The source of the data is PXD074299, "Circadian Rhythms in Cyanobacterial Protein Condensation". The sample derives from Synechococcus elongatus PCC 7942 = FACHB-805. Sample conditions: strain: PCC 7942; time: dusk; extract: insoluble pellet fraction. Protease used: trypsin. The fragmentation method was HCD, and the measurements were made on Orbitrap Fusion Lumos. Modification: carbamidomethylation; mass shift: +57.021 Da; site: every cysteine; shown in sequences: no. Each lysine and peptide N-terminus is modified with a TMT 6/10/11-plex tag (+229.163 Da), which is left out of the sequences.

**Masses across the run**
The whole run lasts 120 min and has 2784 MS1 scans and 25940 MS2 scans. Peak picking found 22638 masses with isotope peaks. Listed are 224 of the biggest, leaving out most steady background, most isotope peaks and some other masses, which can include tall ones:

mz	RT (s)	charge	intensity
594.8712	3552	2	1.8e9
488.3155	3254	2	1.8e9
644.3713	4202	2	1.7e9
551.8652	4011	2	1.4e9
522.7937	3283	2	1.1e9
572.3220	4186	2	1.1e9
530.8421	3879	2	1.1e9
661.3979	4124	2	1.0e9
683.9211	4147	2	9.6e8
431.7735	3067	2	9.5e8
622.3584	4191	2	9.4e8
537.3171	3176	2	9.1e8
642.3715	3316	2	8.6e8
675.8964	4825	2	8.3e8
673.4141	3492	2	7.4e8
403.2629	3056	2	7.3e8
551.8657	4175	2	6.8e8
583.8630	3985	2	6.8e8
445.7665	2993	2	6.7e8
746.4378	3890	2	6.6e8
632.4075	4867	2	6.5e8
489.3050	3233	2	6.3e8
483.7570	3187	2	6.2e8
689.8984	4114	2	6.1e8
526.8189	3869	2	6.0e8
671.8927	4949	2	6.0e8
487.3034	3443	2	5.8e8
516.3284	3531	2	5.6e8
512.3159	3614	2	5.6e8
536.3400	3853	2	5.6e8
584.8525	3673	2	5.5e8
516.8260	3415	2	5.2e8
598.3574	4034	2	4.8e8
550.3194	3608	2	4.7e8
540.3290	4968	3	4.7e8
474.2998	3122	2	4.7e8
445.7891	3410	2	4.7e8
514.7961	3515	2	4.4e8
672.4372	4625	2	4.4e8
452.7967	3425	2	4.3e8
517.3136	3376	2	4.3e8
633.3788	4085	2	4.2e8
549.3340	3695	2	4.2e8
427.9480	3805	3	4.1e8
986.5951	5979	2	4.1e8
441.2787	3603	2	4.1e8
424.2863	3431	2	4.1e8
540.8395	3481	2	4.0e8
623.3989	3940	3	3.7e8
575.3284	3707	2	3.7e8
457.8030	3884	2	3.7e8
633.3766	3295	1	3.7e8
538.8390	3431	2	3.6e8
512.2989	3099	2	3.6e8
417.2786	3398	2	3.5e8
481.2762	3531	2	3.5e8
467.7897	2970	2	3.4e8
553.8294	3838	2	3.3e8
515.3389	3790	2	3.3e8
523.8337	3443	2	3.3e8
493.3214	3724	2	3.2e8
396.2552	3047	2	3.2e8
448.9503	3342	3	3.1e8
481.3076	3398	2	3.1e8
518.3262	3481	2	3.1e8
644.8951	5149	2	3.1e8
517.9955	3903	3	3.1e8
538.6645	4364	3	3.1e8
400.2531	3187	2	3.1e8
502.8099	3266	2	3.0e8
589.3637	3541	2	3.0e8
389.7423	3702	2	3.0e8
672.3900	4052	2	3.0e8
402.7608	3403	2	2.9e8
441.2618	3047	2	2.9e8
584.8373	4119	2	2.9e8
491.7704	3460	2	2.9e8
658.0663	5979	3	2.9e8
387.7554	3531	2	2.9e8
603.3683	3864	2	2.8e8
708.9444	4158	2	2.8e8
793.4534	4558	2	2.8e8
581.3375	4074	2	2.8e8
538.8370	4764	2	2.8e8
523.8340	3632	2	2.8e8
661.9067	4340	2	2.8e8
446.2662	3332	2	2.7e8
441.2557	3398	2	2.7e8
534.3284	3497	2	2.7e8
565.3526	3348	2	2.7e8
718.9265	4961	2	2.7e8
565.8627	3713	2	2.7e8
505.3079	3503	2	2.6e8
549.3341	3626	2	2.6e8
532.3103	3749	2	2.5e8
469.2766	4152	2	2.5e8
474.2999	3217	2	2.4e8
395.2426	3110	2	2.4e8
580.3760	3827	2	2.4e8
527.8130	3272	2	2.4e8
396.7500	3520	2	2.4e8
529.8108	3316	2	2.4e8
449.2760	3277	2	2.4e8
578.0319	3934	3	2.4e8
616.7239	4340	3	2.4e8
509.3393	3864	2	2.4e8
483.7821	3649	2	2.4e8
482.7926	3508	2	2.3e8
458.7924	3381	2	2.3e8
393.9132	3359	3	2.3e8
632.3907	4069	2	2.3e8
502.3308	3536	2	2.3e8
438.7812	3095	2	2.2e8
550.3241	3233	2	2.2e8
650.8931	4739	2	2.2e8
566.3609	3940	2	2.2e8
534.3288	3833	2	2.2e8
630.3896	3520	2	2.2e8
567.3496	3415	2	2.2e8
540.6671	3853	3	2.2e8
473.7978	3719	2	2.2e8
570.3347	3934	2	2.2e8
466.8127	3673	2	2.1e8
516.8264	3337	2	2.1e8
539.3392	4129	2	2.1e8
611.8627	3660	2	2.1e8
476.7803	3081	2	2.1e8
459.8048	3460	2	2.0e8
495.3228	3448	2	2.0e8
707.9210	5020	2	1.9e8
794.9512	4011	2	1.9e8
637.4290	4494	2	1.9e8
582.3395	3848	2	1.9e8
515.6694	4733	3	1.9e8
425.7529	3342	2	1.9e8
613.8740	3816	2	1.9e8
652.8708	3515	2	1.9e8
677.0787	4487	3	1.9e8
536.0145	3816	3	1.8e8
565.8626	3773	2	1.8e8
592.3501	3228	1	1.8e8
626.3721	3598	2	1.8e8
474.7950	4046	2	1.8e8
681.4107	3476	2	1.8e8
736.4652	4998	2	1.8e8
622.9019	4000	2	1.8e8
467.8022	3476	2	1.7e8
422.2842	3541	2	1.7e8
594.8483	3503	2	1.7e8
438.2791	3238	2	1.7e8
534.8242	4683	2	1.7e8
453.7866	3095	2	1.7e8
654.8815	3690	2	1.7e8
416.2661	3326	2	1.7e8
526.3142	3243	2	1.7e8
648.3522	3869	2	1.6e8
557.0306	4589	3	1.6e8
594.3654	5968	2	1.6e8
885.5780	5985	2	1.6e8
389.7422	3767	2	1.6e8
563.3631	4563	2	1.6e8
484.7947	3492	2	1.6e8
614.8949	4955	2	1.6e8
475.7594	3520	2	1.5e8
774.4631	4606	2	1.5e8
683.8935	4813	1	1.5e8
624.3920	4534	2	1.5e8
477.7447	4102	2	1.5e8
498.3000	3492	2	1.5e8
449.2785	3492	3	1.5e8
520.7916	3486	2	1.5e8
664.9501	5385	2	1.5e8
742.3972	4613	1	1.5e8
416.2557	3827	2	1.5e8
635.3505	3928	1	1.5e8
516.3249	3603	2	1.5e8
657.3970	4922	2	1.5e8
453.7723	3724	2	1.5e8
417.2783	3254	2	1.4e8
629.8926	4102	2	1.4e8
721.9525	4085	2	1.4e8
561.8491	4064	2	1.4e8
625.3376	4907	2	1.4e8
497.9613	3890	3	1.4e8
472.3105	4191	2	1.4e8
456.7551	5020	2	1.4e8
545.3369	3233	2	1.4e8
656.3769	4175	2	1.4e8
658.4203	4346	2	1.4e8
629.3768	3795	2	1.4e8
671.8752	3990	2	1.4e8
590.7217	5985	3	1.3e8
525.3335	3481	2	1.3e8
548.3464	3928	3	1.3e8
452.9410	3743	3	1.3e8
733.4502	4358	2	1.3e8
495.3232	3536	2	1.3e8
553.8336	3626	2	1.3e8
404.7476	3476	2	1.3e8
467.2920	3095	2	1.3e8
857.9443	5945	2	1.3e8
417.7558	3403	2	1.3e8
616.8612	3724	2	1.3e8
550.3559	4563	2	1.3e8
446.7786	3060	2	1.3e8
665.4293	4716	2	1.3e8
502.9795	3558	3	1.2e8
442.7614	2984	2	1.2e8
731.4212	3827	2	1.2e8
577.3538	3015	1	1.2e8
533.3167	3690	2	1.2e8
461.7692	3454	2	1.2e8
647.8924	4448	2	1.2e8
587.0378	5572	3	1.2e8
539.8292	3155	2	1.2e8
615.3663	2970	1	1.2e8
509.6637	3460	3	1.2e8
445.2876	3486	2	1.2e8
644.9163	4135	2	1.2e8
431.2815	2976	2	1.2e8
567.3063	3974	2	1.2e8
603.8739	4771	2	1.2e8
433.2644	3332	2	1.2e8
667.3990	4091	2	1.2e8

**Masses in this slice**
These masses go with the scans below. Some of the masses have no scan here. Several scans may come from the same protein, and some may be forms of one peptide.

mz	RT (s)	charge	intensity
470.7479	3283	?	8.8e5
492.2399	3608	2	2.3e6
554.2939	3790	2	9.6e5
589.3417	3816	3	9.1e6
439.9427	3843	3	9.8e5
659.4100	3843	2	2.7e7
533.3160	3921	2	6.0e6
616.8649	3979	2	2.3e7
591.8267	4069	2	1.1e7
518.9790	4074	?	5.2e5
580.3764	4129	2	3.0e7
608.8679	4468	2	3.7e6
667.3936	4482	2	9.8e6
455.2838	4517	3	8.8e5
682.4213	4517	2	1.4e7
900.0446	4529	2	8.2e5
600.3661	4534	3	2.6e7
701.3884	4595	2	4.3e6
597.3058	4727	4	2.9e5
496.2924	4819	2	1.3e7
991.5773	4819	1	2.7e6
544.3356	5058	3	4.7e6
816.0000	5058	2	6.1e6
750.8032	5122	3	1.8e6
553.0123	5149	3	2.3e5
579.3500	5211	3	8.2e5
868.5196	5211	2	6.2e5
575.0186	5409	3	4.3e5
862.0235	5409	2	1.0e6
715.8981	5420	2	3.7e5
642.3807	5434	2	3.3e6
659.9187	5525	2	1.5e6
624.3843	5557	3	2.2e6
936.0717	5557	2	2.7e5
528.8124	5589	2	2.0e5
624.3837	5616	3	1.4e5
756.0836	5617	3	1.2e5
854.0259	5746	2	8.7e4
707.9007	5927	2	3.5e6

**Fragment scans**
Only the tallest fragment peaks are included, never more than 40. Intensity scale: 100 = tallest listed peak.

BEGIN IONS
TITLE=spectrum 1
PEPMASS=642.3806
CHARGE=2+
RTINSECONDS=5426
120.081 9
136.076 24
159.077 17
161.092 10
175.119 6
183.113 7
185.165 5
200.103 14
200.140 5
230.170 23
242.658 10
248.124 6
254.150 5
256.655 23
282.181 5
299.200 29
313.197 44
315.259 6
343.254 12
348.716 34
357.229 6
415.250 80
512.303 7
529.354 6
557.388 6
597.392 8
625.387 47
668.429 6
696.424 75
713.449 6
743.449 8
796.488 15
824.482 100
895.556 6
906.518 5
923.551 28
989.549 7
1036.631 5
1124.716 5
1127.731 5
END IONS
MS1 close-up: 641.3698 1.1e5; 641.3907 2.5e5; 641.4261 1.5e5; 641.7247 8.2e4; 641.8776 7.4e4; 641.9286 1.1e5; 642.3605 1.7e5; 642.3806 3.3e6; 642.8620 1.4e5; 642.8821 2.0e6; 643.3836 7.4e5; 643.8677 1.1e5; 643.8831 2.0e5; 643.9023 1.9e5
Annotated peaks:
159.077	internal SA
161.092	y2
200.103	internal AQ
230.170	tag ion
248.124	y3
282.181	internal PLA
415.250	b2
512.303	b3
597.392	a4
625.387	b4
668.429	a5
696.424	b5
796.488	a6
824.482	b6
895.556	a7
906.518	b7-NH3
923.551	b7
1036.631	b8
Call: ANPLAQVLSAA
Reliability: 99%
Could also be: none in contention

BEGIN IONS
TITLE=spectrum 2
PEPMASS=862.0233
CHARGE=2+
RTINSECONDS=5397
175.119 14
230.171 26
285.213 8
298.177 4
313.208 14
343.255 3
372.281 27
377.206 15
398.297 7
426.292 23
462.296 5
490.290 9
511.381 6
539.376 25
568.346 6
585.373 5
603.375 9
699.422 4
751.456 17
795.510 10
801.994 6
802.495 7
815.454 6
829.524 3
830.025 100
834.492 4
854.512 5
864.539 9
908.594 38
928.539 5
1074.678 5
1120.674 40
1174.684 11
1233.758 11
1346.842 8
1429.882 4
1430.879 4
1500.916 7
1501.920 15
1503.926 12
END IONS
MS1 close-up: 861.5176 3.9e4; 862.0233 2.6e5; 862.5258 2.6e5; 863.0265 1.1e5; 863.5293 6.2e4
Annotated peaks:
175.119	y1
230.171	tag ion
298.177	internal PTV
377.206	b1
426.292	b2-CH4SO
462.296	a2
490.290	b2
539.376	b3-CH4SO
568.346	y5-NH3
585.373	y5
603.375	b3
751.456	b5-CH4SO
795.510	y7
815.454	b5
830.025	precursor-CH4SO²⁺
864.539	b6-CH4SO
908.594	y8
928.539	b6
1074.678	b8-CH4SO
1120.674	y10
1233.758	y11
1346.842	y12
Call: M(+15.99)ILPDLPLPTVIR
Reliability: 99%
Could also be: none in contention

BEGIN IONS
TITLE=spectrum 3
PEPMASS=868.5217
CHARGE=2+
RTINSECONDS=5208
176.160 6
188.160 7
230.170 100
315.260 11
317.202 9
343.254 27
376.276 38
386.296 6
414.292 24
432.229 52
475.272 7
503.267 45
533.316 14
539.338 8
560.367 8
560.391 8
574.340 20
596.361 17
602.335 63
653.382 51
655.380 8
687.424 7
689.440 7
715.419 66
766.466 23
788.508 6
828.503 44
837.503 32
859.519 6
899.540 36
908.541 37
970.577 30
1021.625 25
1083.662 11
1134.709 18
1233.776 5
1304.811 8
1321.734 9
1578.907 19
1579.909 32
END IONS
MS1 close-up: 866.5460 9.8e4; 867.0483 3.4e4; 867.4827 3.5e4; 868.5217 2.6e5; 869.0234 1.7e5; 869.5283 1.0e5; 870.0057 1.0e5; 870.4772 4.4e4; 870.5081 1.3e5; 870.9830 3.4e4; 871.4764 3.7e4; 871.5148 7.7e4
Annotated peaks:
230.170	tag ion
317.202	b1
376.276	y1
432.229	b2
475.272	a3
503.267	b3
539.338	y2
574.340	a4
596.361	y3
602.335	b4
653.382	y4
687.424	a5
715.419	b5
766.466	y5
828.503	b6
837.503	y6
859.519	precursor-H2O²⁺
899.540	b7
908.541	y7
970.577	b8
1021.625	y8
1083.662	b9
1134.709	y9
1233.776	y10
1304.811	y11
Call: SDAVLLAAIGGYK
Reliability: 99%
Could also be: none in contention

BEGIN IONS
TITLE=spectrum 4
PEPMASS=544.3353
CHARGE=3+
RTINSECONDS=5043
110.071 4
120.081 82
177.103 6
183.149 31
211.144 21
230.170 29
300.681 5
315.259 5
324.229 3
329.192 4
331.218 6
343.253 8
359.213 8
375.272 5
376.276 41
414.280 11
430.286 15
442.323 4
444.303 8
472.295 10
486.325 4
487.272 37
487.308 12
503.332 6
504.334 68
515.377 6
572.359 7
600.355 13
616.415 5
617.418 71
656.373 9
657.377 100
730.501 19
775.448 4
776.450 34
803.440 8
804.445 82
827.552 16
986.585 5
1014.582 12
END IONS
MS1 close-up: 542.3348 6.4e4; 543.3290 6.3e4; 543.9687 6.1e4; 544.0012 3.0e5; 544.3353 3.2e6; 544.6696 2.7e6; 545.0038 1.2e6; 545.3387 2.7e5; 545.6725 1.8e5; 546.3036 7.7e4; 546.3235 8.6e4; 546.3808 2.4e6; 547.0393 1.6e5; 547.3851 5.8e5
Annotated peaks:
120.081	immonium F
183.149	internal PL-CO
211.144	internal PL
230.170	tag ion
324.229	internal PLL
331.218	a1
359.213	b1
376.276	y1
414.280	y5²⁺
486.325	y2-H2O
487.272	b2
487.308	y2-NH3
504.334	y2
572.359	a3
600.355	b3
617.418	y3
657.377	b4
730.501	y4
776.450	a5
804.445	b5
827.552	y5
986.585	a7
1014.582	b7
Call: EQLGFPLLQK
Reliability: 99%
Could also be: none in contention

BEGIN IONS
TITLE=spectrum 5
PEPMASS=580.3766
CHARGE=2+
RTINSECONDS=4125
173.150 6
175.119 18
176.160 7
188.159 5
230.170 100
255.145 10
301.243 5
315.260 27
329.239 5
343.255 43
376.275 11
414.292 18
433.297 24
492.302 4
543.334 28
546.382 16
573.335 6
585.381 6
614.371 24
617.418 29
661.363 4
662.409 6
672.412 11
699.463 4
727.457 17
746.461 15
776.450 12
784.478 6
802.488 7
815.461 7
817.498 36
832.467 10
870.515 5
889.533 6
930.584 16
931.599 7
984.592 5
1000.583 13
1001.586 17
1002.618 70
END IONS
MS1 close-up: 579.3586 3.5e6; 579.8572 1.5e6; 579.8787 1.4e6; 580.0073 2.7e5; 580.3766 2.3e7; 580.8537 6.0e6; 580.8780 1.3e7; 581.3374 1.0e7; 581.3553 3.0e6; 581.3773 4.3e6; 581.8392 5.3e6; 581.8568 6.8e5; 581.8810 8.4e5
Annotated peaks:
230.170	tag ion
315.260	a1
343.255	b1
376.275	y1
414.292	b2
433.297	y2
543.334	b3
546.382	y3
614.371	b4
617.418	y4
699.463	a5
727.457	b5
746.461	y5
784.478	b6
817.498	y6
Call: LAEALGK
Reliability: 80%
Could also be: LAEAIGK, 20%
Another precursor seems to contribute: VYIGNLPR (2+, m/z 580.85): y1 175.119, b2 492.302, b4 662.409, b5 776.450, y7 832.467, b6 889.533

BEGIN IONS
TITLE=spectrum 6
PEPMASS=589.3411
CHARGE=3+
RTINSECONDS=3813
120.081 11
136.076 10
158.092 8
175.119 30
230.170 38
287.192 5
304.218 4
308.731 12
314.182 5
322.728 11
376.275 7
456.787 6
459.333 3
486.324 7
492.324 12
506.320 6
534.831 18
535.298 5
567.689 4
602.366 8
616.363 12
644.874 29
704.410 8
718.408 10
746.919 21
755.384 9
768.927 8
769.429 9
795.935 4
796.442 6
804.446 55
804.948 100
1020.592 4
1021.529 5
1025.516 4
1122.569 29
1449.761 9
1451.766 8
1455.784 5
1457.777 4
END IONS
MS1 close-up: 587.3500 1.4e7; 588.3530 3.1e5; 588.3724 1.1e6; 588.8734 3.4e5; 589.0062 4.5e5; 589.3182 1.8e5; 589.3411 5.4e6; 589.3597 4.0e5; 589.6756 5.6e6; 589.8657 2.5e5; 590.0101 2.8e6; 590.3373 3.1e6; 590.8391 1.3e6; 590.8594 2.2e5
Annotated peaks:
120.081	immonium F
136.076	immonium Y
158.092	y1-NH3
175.119	y1
230.170	tag ion
287.192	b1
314.182	y3-NH3
322.728	b2²⁺
456.787	b6²⁺
506.320	b7²⁺
534.831	b8²⁺
535.298	y5
616.363	b9²⁺
644.874	b10²⁺
718.408	b11²⁺
746.919	b12²⁺
755.384	y7
1025.516	y11
1122.569	y12
Call: GKPGGGVGYGFGVR
Reliability: 99%
Could also be: none in contention

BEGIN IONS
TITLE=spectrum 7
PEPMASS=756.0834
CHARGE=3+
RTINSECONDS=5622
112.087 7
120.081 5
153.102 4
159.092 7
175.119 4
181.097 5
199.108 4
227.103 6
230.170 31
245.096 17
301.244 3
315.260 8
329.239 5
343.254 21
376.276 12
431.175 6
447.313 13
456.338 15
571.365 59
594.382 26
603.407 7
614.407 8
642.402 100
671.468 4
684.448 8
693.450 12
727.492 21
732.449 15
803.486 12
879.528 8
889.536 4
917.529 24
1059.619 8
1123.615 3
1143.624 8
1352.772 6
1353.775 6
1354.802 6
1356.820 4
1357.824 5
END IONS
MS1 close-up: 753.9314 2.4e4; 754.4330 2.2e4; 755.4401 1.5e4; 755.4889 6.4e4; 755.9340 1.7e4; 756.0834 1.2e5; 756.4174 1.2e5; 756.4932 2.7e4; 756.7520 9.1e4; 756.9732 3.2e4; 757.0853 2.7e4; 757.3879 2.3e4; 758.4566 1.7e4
Annotated peaks:
120.081	immonium F
159.092	immonium W
230.170	tag ion
315.260	a1
343.254	b1
376.276	y1
431.175	internal PM(+15.99)W
447.313	y2
456.338	b2
594.382	y3
603.407	b3
693.450	y4
732.449	b4
803.486	b5
879.528	y5
889.536	a6
917.529	b6
1059.619	y7-CH4SO
1123.615	y7
1143.624	b8
Call: LLFEANPEPM(+15.99)WVFAK
Reliability: 99%
Could also be: none in contention

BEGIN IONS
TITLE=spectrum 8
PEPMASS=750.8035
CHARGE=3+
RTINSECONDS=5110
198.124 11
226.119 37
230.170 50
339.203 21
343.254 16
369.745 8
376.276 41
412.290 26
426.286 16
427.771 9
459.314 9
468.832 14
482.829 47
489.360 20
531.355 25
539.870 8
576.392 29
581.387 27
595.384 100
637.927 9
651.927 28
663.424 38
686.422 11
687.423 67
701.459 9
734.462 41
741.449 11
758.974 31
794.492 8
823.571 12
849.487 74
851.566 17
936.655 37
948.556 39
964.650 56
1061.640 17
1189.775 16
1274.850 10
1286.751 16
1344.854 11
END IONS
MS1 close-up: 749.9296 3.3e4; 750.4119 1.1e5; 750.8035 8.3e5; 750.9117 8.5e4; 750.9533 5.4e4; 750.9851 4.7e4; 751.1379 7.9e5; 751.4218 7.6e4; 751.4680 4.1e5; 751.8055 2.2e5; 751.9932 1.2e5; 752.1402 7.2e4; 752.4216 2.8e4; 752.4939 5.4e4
Annotated peaks:
198.124	internal PQ-CO
226.119	internal PQ
230.170	tag ion
339.203	internal LPQ
343.254	b1
369.745	b5²⁺
376.276	y1
426.286	b6²⁺
482.829	b7²⁺
489.360	y2
531.355	b8²⁺
576.392	y3
595.384	b9²⁺
651.927	b10²⁺
663.424	y4
701.459	b11²⁺
734.462	y5
758.974	b12²⁺
794.492	b13²⁺
823.571	a6
849.487	y6
851.566	b6
936.655	a7
948.556	y7
964.650	b7
1061.640	y8
1286.751	y10
Call: LRPAAILPQLVDASSLK
Reliability: 99%
Could also be: none in contention

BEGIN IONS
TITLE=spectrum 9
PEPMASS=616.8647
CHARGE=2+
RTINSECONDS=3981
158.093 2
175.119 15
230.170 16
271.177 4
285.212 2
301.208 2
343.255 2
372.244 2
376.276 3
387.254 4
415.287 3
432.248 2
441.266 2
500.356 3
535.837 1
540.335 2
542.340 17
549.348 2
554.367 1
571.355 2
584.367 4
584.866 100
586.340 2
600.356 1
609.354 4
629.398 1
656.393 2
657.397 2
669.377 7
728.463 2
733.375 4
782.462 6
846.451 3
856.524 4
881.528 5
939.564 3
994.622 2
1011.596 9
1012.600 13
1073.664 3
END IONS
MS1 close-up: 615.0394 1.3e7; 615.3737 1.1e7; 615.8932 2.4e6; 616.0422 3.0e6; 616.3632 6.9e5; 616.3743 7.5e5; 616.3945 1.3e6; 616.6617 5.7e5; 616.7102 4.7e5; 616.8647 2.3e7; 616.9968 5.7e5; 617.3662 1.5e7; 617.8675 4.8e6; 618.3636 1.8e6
Annotated peaks:
158.093	y1-NH3
175.119	y1
230.170	tag ion
271.177	y2-NH3
441.266	b2-CH4SO
500.356	y4
540.335	b3-CH4SO
584.866	precursor-CH4SO²⁺
629.398	y5
669.377	b4-CH4SO
728.463	y6
733.375	b4
782.462	b5-CH4SO
856.524	y7
881.528	b6-CH4SO
994.622	b7-CH4SO
Call: M(+15.99)QVEIVLR
Reliability: 99%
Could also be: none in contention

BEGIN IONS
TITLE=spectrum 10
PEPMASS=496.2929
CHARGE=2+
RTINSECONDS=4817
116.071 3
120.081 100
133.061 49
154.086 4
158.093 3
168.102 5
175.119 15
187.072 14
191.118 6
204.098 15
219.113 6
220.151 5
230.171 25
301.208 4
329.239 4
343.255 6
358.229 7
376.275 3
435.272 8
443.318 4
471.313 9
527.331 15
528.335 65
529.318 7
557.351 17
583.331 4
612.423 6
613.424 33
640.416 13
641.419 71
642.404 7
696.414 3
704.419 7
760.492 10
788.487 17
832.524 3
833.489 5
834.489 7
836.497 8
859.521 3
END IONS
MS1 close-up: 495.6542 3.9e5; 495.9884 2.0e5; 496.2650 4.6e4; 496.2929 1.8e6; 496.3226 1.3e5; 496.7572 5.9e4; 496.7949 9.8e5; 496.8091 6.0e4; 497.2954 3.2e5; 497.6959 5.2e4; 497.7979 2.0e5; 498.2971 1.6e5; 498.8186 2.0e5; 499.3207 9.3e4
Annotated peaks:
120.081	immonium F
133.061	y1
187.072	y2-NH3
191.118	internal FA-CO
204.098	y2
219.113	internal FA
230.171	tag ion
301.208	b1
358.229	b2
443.318	a3
471.313	b3
528.335	b4
613.424	a5
641.419	b5
760.492	a6
788.487	b6
859.521	b7
Call: AGLGLFAN
Reliability: 99%
Could also be: none in contention

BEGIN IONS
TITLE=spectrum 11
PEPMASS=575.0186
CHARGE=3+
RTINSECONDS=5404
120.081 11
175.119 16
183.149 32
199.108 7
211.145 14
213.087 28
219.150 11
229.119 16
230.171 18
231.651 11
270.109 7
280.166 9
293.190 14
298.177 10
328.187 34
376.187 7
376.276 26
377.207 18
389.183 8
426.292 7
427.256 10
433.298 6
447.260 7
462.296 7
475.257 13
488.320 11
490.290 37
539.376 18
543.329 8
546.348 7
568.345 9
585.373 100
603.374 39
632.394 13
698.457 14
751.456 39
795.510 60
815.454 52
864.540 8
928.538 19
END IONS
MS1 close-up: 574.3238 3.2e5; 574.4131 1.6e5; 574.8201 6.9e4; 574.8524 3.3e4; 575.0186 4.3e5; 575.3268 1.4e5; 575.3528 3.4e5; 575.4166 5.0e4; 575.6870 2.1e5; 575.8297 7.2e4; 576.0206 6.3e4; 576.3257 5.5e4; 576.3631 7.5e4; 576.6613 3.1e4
The same neutral mass as scan 2, at another charge and at about the same time. The peaks in common include that scan's b1, b2, b3, b5, b6, y1, y5 and y7.
Annotated peaks:
175.119	y1
183.149	internal LP-CO
199.108	internal PT
211.145	internal LP
213.087	internal PD
229.119	internal DL
230.171	tag ion
280.166	internal PTV-H2O
293.190	y5²⁺
298.177	internal PTV
377.207	b1
426.292	b2-CH4SO
462.296	a2
488.320	y4
490.290	b2
539.376	b3-CH4SO
568.345	y5-NH3
585.373	y5
603.374	b3
698.457	y6
751.456	b5-CH4SO
795.510	y7
815.454	b5
864.540	b6-CH4SO
928.538	b6
Call: M(+15.99)ILPDLPLPTVIR
Reliability: 99%
Could also be: none in contention

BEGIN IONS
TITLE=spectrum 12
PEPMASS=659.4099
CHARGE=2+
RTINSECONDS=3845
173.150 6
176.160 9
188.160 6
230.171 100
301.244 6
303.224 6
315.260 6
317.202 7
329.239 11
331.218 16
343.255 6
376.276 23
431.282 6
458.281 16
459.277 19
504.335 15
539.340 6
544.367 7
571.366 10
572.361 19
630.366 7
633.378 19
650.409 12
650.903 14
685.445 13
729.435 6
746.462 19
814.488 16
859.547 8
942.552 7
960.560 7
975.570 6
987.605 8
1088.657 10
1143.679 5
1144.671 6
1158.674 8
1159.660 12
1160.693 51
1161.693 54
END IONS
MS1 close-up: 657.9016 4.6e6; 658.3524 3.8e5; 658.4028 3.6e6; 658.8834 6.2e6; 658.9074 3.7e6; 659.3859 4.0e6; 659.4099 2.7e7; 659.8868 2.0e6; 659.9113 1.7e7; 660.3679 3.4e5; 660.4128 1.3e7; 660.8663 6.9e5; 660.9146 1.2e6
Annotated peaks:
230.171	tag ion
303.224	a1
331.218	b1
376.276	y1
431.282	a2
459.277	b2
504.335	y2
544.367	a3
572.361	b3
633.378	y3
650.409	precursor-H2O²⁺
650.903	precursor-NH3²⁺
685.445	b4
729.435	y4-NH3
746.462	y4
814.488	b5
859.547	y5
942.552	b6
987.605	y6
Call: TQLLEQK
Reliability: 99%
Could also be: none in contention

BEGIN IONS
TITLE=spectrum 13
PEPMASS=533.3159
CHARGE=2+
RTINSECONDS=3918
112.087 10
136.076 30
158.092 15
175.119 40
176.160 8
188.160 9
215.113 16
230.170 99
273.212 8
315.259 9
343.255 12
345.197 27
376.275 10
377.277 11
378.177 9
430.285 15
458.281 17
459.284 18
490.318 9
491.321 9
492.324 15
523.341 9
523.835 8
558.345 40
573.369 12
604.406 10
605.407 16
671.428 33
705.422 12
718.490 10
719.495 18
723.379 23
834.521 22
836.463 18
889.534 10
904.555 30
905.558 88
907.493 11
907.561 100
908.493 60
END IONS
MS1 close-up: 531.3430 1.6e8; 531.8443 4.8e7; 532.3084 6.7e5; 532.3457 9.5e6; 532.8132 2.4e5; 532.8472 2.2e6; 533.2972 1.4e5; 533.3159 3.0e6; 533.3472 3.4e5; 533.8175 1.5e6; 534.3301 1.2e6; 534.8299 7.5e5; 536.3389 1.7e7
Annotated peaks:
112.087	immonium R-NH3
136.076	immonium Y
158.092	y1-NH3
175.119	y1
215.113	y2-NH3
230.170	tag ion
315.259	a1
343.255	b1
378.177	y3-NH3
430.285	b2
558.345	b3
671.428	b4
723.379	y6
Call: LSQLYGR
Reliability: 99%
Could also be: none in contention

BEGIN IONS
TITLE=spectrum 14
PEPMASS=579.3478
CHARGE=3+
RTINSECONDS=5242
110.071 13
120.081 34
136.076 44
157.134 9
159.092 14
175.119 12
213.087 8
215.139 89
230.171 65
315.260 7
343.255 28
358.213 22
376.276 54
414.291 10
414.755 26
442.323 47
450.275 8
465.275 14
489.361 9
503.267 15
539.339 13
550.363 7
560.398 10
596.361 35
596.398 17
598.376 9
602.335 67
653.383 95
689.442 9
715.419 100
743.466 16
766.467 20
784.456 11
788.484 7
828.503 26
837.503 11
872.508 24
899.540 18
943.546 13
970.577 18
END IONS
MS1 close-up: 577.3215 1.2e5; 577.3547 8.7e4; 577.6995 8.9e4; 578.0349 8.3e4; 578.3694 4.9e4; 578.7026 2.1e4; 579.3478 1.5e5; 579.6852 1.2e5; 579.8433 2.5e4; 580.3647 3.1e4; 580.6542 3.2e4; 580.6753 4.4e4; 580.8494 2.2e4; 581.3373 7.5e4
Same neutral mass as scan 3, in a different charge state. The peaks in common include scan 3's b7, b8, y1, y2, y3, y4, y5 and y6.
Annotated peaks:
136.076	immonium Y
230.171	tag ion
376.276	y1
503.267	b3
539.339	y2
596.361	y3
602.335	b4
653.383	y4
715.419	b5
766.467	y5
828.503	b6
837.503	y6
899.540	b7
970.577	b8
Call: SDAVLLAAIGGYK
Reliability: 99%
Could also be: none in contention

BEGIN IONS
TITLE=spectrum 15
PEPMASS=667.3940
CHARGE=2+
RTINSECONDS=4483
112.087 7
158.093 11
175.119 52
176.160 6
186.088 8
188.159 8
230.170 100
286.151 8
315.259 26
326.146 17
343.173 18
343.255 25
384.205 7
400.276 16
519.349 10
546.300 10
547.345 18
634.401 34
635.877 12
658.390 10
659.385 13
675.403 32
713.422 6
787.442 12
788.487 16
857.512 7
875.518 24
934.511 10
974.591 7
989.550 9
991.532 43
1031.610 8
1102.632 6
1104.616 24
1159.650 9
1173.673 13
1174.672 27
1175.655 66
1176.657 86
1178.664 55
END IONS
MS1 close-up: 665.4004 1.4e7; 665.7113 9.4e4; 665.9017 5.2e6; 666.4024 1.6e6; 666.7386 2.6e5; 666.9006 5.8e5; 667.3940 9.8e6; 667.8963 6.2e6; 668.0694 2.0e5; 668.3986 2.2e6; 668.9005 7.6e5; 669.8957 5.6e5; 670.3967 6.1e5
Annotated peaks:
112.087	immonium R-NH3
158.093	y1-NH3
175.119	y1
186.088	internal GQ
230.170	tag ion
286.151	y2-NH3
315.259	a1
343.173	y3-NH3
343.255	b1
400.276	b2
519.349	a3
546.300	y5
547.345	b3
658.390	precursor-H2O²⁺
659.385	y6
675.403	b4
787.442	y7
788.487	b5
857.512	b6-H2O
875.518	b6
934.511	y8
974.591	b7
991.532	y9
1031.610	b8
Call: LGFQLSVGQR
Reliability: 99%
Could also be: none in contention

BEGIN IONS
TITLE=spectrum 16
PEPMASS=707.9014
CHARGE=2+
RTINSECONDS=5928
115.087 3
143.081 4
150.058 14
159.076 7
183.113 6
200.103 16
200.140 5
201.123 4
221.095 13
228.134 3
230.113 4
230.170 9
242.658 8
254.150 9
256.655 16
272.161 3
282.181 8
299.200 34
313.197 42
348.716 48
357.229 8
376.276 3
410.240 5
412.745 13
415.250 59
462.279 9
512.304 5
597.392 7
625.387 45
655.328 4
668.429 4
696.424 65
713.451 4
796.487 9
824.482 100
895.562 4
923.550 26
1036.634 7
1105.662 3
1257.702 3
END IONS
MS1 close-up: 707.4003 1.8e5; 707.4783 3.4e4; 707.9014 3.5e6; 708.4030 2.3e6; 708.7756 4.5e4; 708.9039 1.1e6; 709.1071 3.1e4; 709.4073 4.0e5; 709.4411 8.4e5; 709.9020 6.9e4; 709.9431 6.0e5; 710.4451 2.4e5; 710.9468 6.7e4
Relative to scan 1, this peptide measures about 131.04 Da heavier. Recurring here: scan 1's b2, b3, b4, b5, b6, b7 and b8.
Annotated peaks:
115.087	internal AA-CO
143.081	internal AA
150.058	y1
159.076	internal SA
183.113	internal LS-H2O
200.103	internal AQ
200.140	internal QV-CO
201.123	internal LS
221.095	y2
228.134	internal QV
230.113	internal SAA
230.170	tag ion
254.150	internal LSA-H2O
272.161	internal LSA
282.181	internal PLA
410.240	internal PLAQ
415.250	b2
512.304	b3
597.392	a4
625.387	b4
668.429	a5
696.424	b5
796.487	a6
824.482	b6
895.562	a7
923.550	b7
1036.634	b8
1105.662	b9-H2O
Call: ANPLAQVLSAAM
Reliability: 99%
Could also be: none in contention

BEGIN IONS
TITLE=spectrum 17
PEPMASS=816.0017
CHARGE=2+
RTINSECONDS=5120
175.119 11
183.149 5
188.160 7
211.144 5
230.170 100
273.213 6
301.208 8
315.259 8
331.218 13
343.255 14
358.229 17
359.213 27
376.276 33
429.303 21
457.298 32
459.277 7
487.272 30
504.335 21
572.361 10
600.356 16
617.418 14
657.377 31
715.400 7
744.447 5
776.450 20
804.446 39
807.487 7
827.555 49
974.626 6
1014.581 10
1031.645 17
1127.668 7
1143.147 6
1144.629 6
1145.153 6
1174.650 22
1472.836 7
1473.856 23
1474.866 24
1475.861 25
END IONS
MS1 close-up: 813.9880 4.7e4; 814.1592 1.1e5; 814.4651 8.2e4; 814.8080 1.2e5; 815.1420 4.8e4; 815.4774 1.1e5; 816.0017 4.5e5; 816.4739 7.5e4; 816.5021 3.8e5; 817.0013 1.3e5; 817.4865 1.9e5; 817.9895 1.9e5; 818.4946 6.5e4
The same neutral mass as scan 4, in a different charge state. Recurring here: scan 4's b3, b4, b5, b7, y1, y2, y3 and y5.
Annotated peaks:
183.149	internal PL-CO
211.144	internal PL
230.170	tag ion
331.218	a1
359.213	b1
376.276	y1
459.277	a2
487.272	b2
504.335	y2
572.361	a3
600.356	b3
617.418	y3
657.377	b4
776.450	a5
804.446	b5
807.487	precursor-NH3²⁺
827.555	y5
974.626	y6
1014.581	b7
1031.645	y7
1127.668	b8
Call: EQLGFPLLQK
Reliability: 99%
Could also be: none in contention

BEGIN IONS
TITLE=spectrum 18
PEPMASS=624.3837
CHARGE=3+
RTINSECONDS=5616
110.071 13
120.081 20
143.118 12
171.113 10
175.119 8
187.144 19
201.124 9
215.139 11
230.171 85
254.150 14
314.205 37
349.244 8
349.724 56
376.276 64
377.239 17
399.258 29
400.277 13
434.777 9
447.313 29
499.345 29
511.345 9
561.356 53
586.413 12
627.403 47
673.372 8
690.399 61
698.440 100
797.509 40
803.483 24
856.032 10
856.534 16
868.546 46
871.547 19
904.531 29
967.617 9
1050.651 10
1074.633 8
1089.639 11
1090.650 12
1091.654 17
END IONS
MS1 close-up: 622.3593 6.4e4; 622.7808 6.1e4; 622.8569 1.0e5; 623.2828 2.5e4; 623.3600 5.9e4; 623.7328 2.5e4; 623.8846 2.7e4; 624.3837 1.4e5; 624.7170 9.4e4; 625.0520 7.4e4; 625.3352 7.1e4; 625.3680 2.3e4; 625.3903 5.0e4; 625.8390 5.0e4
Annotated peaks:
143.118	internal AV-CO
171.113	internal AV
187.144	internal TI-CO
201.124	internal VT
215.139	internal TI
230.171	tag ion
314.205	internal VTI
376.276	y1
400.277	b2
447.313	y2
499.345	b3
561.356	y3
627.403	b4
673.372	y4-NH3
690.399	y4
698.440	b5
797.509	b6
803.483	y5
868.546	b7
904.531	y6
967.617	b8
1050.651	b9-H2O
1074.633	y8
Call: GLVQAVAVTIENAK
Reliability: 99%
Could also be: none in contention

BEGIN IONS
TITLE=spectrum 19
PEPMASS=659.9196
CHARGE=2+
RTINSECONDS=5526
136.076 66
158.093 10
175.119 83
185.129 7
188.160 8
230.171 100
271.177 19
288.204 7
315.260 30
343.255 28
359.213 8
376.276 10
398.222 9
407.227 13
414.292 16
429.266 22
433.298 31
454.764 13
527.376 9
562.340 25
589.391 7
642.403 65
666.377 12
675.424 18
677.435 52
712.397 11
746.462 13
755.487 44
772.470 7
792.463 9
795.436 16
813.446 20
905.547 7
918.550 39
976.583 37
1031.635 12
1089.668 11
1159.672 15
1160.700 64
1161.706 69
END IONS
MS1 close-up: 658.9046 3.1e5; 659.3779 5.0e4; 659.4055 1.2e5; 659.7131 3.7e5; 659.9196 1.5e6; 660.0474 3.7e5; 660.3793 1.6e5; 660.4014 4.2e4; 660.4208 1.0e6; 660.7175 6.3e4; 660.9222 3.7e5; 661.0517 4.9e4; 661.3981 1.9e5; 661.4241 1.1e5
Annotated peaks:
136.076	immonium Y
158.093	y1-NH3
175.119	y1
185.129	internal AL
230.171	tag ion
271.177	y2-NH3
288.204	y2
315.260	a1
343.255	b1
414.292	b2
527.376	b3
642.403	b4
677.435	y5
755.487	b5
792.463	y6
905.547	y7
918.550	b6
976.583	y8
1031.635	b7
Call: IALDLYILR
Reliability: 99%
Could also be: none in contention

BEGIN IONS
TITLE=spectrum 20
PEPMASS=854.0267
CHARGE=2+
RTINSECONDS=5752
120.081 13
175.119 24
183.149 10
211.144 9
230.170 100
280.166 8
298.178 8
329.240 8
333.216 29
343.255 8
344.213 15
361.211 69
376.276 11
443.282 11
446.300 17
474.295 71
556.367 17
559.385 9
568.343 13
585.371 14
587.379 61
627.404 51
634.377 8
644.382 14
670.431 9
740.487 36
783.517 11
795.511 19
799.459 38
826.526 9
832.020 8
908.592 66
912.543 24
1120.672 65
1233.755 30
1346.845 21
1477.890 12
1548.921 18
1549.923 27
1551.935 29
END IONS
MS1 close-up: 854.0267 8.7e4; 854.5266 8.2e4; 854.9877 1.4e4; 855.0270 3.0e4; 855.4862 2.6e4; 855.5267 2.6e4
Against scan 2, the neutral mass is about 15.99 Da lighter. The peaks in common include scan 2's y1, y5, y7, y8, y10, y11 and y12. Shifted by that mass: scan 2's b1 to 361.211, b2 to 474.295, b3 to 587.379, b5 to 799.459, b6 to 912.543.
Annotated peaks:
175.119	y1
183.149	internal LP-CO
211.144	internal LP
230.170	tag ion
280.166	internal PTV-H2O
298.178	internal PTV
333.216	a1
361.211	b1
446.300	a2
474.295	b2
559.385	a3
568.343	y5-NH3
585.371	y5
587.379	b3
795.511	y7
799.459	b5
908.592	y8
912.543	b6
1120.672	y10
1233.755	y11
1346.845	y12
Call: MILPDLPLPTVIR
Reliability: 99%
Could also be: none in contention

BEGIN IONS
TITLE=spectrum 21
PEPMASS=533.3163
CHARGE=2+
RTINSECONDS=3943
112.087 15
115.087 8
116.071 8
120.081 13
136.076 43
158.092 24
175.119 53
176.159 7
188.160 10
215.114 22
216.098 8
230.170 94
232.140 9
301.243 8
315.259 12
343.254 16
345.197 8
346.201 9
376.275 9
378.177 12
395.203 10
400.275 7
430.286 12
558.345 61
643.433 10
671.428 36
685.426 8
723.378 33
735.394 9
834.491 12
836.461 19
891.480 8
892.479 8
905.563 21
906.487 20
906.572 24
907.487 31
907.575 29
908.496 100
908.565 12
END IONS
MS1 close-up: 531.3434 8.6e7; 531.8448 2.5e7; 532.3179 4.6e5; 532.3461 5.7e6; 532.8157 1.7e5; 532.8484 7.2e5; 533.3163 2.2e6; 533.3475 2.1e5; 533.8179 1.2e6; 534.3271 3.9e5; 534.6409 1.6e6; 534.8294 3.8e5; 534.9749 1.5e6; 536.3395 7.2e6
Same precursor as scan 13 and at about the same time. Shared peaks include scan 13's b1, b2, b3, b4, y1 and y6.
Annotated peaks:
112.087	immonium R-NH3
136.076	immonium Y
158.092	y1-NH3
175.119	y1
215.114	y2-NH3
216.098	internal SQ
230.170	tag ion
232.140	y2
315.259	a1
343.254	b1
378.177	y3-NH3
395.203	y3
430.286	b2
558.345	b3
643.433	a4
671.428	b4
723.378	y6
834.491	b5
Call: LSQLYGR
Reliability: 99%
Could also be: none in contention

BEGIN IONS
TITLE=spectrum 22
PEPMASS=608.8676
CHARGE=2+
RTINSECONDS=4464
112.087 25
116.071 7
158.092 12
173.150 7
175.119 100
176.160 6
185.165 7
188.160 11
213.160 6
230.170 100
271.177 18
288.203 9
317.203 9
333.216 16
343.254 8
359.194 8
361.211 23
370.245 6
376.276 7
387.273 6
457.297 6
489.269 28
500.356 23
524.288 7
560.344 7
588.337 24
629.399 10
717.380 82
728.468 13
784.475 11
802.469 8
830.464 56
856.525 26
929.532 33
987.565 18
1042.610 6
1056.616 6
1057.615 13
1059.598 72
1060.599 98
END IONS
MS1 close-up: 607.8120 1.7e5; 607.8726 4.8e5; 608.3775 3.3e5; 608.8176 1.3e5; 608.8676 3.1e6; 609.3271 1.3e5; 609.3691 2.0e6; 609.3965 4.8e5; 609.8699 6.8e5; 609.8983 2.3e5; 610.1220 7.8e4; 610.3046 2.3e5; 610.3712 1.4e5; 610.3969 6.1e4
Relative to scan 9, the neutral mass is about 15.99 Da lighter. The peaks in common include scan 9's y1, y4, y5, y6 and y7. Moved by the same mass: scan 9's b4 to 717.380.
Annotated peaks:
112.087	immonium R-NH3
158.092	y1-NH3
175.119	y1
185.165	internal IV-CO
213.160	internal IV
230.170	tag ion
271.177	y2-NH3
288.203	y2
333.216	a1
361.211	b1
370.245	y3-NH3
387.273	y3
489.269	b2
500.356	y4
560.344	a3
588.337	b3
629.399	y5
717.380	b4
728.468	y6
802.469	a5
830.464	b5
856.525	y7
929.532	b6
1042.610	b7
Call: MQVEIVLR
Reliability: 99%
Could also be: none in contention

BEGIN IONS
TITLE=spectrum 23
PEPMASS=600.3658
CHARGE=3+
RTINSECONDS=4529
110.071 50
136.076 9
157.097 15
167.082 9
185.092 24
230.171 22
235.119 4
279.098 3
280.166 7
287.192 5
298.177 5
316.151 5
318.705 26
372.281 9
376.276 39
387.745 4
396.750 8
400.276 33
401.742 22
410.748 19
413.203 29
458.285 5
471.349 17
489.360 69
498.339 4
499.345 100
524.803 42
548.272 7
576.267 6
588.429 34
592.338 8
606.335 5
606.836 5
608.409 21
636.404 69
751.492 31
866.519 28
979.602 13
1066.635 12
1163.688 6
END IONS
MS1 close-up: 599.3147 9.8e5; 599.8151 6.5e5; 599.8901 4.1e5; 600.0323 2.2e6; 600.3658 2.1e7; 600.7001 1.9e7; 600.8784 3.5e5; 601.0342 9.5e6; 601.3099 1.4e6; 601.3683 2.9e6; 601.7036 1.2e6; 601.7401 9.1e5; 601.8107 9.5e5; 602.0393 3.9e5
Annotated peaks:
110.071	immonium H
136.076	immonium Y
157.097	internal PS-CO
167.082	internal PS-H2O
185.092	internal PS
230.171	tag ion
235.119	internal HP
279.098	internal DY
280.166	internal PSL-H2O
287.192	b1
298.177	internal PSL
316.151	internal SLD
318.705	b4²⁺
372.281	a2
376.276	y1
400.276	b2
401.742	b6-H2O²⁺
410.748	b6²⁺
413.203	internal PSLD
458.285	b7-H2O²⁺
471.349	a3
489.360	y2
499.345	b3
524.803	b8²⁺
576.267	internal PSLDY
588.429	y3
606.335	b9²⁺
606.836	b9²⁺ 13C
608.409	a4
636.404	b4
751.492	y4
866.519	y5
979.602	y6
1066.635	y7
1163.688	y8
Call: GLVHPSLDYVLK
Reliability: 99%
Could also be: none in contention

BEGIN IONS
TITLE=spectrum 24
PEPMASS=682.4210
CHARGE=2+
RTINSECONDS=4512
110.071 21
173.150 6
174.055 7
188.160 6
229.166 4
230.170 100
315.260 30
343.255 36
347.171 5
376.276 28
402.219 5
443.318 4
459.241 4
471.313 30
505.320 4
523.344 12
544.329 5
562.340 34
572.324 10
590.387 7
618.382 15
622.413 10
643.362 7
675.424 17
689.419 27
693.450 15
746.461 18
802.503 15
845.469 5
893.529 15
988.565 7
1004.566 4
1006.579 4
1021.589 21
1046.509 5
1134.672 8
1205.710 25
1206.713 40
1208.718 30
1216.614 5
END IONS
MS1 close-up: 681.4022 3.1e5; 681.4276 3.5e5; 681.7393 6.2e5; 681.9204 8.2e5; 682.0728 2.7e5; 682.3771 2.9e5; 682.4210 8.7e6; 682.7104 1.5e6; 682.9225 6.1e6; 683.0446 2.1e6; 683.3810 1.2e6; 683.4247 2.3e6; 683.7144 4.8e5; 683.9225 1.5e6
Annotated peaks:
230.170	tag ion
315.260	a1
343.255	b1
347.171	internal QFA
376.276	y1
443.318	a2
471.313	b2
505.320	y2
544.329	y3-H2O
562.340	y3
590.387	a3
618.382	b3
675.424	y4
689.419	b4
746.461	y5
802.503	b5
893.529	y6
988.565	b7
1004.566	y7-NH3
1021.589	y7
Call: IQFAIGEK
Reliability: 99%
Could also be: none in contention

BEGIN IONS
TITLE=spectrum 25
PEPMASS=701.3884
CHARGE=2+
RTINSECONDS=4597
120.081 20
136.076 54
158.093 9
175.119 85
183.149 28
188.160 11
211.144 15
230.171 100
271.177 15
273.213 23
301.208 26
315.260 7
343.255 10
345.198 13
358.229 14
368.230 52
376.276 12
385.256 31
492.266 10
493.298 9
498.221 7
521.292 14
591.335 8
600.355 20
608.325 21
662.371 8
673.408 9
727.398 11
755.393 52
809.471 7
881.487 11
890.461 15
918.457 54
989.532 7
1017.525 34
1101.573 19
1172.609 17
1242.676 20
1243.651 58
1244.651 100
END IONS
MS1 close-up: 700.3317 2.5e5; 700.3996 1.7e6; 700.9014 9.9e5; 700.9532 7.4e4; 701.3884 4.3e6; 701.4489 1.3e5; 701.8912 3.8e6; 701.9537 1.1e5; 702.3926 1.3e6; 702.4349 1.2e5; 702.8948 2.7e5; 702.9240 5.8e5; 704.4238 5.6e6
Annotated peaks:
120.081	immonium F
136.076	immonium Y
158.093	y1-NH3
175.119	y1
183.149	internal PI-CO
211.144	internal PI
230.171	tag ion
271.177	y2-NH3
273.213	a1
301.208	b1
358.229	b2
368.230	y3-NH3
385.256	y3
493.298	a3
521.292	b3
608.325	b4
727.398	a5
755.393	b5
881.487	y7
890.461	a6
918.457	b6
989.532	a7
1017.525	b7
1101.573	y9
Call: AGYSFYVPIR
Reliability: 99%
Could also be: none in contention

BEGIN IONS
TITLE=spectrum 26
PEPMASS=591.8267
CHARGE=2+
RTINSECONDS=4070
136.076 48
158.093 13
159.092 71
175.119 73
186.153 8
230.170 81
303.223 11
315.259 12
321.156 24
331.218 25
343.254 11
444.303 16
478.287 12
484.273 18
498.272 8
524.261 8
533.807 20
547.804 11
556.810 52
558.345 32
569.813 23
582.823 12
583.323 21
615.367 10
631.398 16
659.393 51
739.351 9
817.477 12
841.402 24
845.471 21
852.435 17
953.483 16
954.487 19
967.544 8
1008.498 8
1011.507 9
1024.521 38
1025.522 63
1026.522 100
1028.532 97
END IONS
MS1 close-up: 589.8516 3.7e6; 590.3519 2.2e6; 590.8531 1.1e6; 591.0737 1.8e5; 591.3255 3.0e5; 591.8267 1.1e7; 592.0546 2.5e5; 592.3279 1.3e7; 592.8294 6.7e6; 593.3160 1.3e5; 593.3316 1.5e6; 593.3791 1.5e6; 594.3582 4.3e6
Annotated peaks:
136.076	immonium Y
158.093	y1-NH3
159.092	immonium W
175.119	y1
230.170	tag ion
303.223	a1
321.156	y2-NH3
331.218	b1
444.303	b2
524.261	y3
558.345	b3
582.823	precursor-H2O²⁺
631.398	a4
659.393	b4
739.351	y5
817.477	a5
845.471	b5
852.435	y6
Call: TLNTWYR
Reliability: 99%
Could also be: none in contention

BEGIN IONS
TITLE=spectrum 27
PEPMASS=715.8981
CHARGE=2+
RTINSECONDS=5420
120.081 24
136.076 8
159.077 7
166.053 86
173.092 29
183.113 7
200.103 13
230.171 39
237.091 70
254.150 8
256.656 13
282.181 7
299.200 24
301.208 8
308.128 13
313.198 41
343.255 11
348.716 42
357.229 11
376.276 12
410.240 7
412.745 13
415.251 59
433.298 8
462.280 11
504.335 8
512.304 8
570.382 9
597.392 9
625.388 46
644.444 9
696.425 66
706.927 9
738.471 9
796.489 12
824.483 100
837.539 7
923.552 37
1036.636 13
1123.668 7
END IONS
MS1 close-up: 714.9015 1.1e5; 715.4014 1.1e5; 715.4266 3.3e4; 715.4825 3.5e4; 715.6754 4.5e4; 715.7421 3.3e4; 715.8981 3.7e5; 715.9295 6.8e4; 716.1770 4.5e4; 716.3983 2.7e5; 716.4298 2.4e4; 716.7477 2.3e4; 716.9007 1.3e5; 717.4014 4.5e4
Against scan 16, the neutral mass is about 15.99 Da heavier. The peaks in common include that scan's b2, b3, b4, b5, b6, b7 and b8. Moved by the same mass: that scan's y1 to 166.053, y2 to 237.091.
Annotated peaks:
159.077	internal SA
166.053	y1
173.092	y2-CH4SO
200.103	internal AQ
230.171	tag ion
237.091	y2
282.181	internal PLA
301.208	b1
308.128	y3
410.240	internal PLAQ
415.251	b2
512.304	b3
597.392	a4
625.388	b4
696.425	b5
796.489	a6
824.483	b6
923.552	b7
1036.636	b8
1123.668	b9
Call: ANPLAQVLSAAM(+15.99)
Reliability: 99%
Could also be: none in contention

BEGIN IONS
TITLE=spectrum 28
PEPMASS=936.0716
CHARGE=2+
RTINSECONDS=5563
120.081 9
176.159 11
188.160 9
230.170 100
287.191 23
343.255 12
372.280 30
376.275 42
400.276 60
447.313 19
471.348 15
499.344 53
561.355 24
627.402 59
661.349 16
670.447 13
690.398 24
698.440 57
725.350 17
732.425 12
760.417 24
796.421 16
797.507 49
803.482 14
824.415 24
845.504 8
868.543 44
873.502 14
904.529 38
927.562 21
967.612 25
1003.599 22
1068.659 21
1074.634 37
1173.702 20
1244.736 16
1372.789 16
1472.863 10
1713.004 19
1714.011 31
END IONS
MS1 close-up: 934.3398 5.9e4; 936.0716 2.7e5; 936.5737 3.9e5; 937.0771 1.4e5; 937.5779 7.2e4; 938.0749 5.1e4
Same neutral mass as scan 18, at another charge. Shared peaks include that scan's b8, y1, y2, y3, y4, y5, y6 and y8.
Annotated peaks:
230.170	tag ion
287.191	b1
372.280	a2
376.275	y1
400.276	b2
447.313	y2
471.348	a3
499.344	b3
561.355	y3
627.402	b4
670.447	a5
690.398	y4
698.440	b5
797.507	b6
803.482	y5
868.543	b7
904.529	y6
927.562	precursor-NH3²⁺
967.612	b8
1003.599	y7
1068.659	b9
1074.634	y8
1173.702	y9
1244.736	y10
1372.789	y11
Call: GLVQAVAVTIENAK
Reliability: 99%
Could also be: none in contention

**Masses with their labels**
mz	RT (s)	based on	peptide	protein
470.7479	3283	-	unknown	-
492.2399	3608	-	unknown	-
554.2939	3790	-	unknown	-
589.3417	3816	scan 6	GKPGGGVGYGFGVR	Outer envelope membrane protein (Q31PR1)
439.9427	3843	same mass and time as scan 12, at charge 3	TQLLEQK	YlqD protein (Q31PS0)
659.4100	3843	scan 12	TQLLEQK	YlqD protein (Q31PS0)
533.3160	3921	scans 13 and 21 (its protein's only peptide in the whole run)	LSQLYGR	4-alpha-glucanotransferase (Q31PH0) (rests on one peptide)
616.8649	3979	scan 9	M(+15.99)QVEIVLR	YlqD protein (Q31PS0)
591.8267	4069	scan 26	TLNTWYR	Outer envelope membrane protein (Q31PR1)
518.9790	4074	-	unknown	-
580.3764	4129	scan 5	LAEALGK (I or L uncertain)	PBS lyase HEAT-like repeat (Q31MG8)
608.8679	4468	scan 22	MQVEIVLR	YlqD protein (Q31PS0)
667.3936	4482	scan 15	LGFQLSVGQR	Outer envelope membrane protein (Q31PR1)
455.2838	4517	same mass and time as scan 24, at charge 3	IQFAIGEK	Outer envelope membrane protein (Q31PR1)
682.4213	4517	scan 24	IQFAIGEK	Outer envelope membrane protein (Q31PR1)
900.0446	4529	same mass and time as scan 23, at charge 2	GLVHPSLDYVLK	glyQ
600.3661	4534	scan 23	GLVHPSLDYVLK	glyQ
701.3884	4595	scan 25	AGYSFYVPIR	Outer envelope membrane protein (Q31PR1)
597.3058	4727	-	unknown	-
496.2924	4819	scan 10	AGLGLFAN	leuB
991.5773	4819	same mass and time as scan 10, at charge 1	AGLGLFAN	leuB
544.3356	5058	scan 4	EQLGFPLLQK	glyQ
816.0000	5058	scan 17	EQLGFPLLQK	glyQ
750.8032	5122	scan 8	LRPAAILPQLVDASSLK	leuB
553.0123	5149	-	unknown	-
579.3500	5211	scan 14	SDAVLLAAIGGYK	leuB
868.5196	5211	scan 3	SDAVLLAAIGGYK	leuB
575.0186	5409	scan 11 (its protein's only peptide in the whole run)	M(+15.99)ILPDLPLPTVIR	HNH nuclease (Q31L37) (rests on one peptide)
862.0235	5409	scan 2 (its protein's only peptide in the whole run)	M(+15.99)ILPDLPLPTVIR	HNH nuclease (Q31L37) (rests on one peptide)
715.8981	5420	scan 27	ANPLAQVLSAAM(+15.99)	leuB
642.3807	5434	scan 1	ANPLAQVLSAA	leuB
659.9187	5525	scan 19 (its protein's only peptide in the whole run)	IALDLYILR	Protein kinase domain-containing protein (Q31MB1) (rests on one peptide)
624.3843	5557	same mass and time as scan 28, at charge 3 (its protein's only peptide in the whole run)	GLVQAVAVTIENAK	Anti-sigma K factor RskA C-terminal domain-containing protein (Q31LN4) (rests on one peptide)
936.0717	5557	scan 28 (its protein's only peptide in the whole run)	GLVQAVAVTIENAK	Anti-sigma K factor RskA C-terminal domain-containing protein (Q31LN4) (rests on one peptide)
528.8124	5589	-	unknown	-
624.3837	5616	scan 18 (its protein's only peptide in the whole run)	GLVQAVAVTIENAK	Anti-sigma K factor RskA C-terminal domain-containing protein (Q31LN4) (rests on one peptide)
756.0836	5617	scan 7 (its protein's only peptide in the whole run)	LLFEANPEPM(+15.99)WVFAK	Response regulator receiver modulated diguanylate cyclase/phosphodiesterase with PAS/PAC sensor(S) (Q31NI4) (rests on one peptide)
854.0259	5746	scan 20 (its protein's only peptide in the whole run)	MILPDLPLPTVIR	HNH nuclease (Q31L37) (rests on one peptide)
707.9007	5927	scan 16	ANPLAQVLSAAM	leuB

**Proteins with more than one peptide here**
- Scans 1, 3, 8, 10, 14, 16 and 27: 5 peptides of 3-isopropylmalate dehydrogenase (leuB, Q31N34). These scans cover residues 68-80, 99-123 and 295-306 of its 365 residues.
- Scans 4, 17 and 23: 2 peptides of Glycine--tRNA ligase alpha subunit (glyQ, Q31KD2). These scans cover residues 227-238 and 280-289 of its 292 residues.
- Scans 6, 15, 24, 25 and 26: 5 peptides of Outer envelope membrane protein (Synpcc7942_0928, Q31PR1). These scans cover residues 235-241, 393-402, 563-572, 678-691 and 713-720 of its 721 residues.
- Scans 9, 12 and 22: 2 peptides of YlqD protein (Synpcc7942_0919, Q31PS0). These scans cover residues 84-90 and 130-137 of its 148 residues.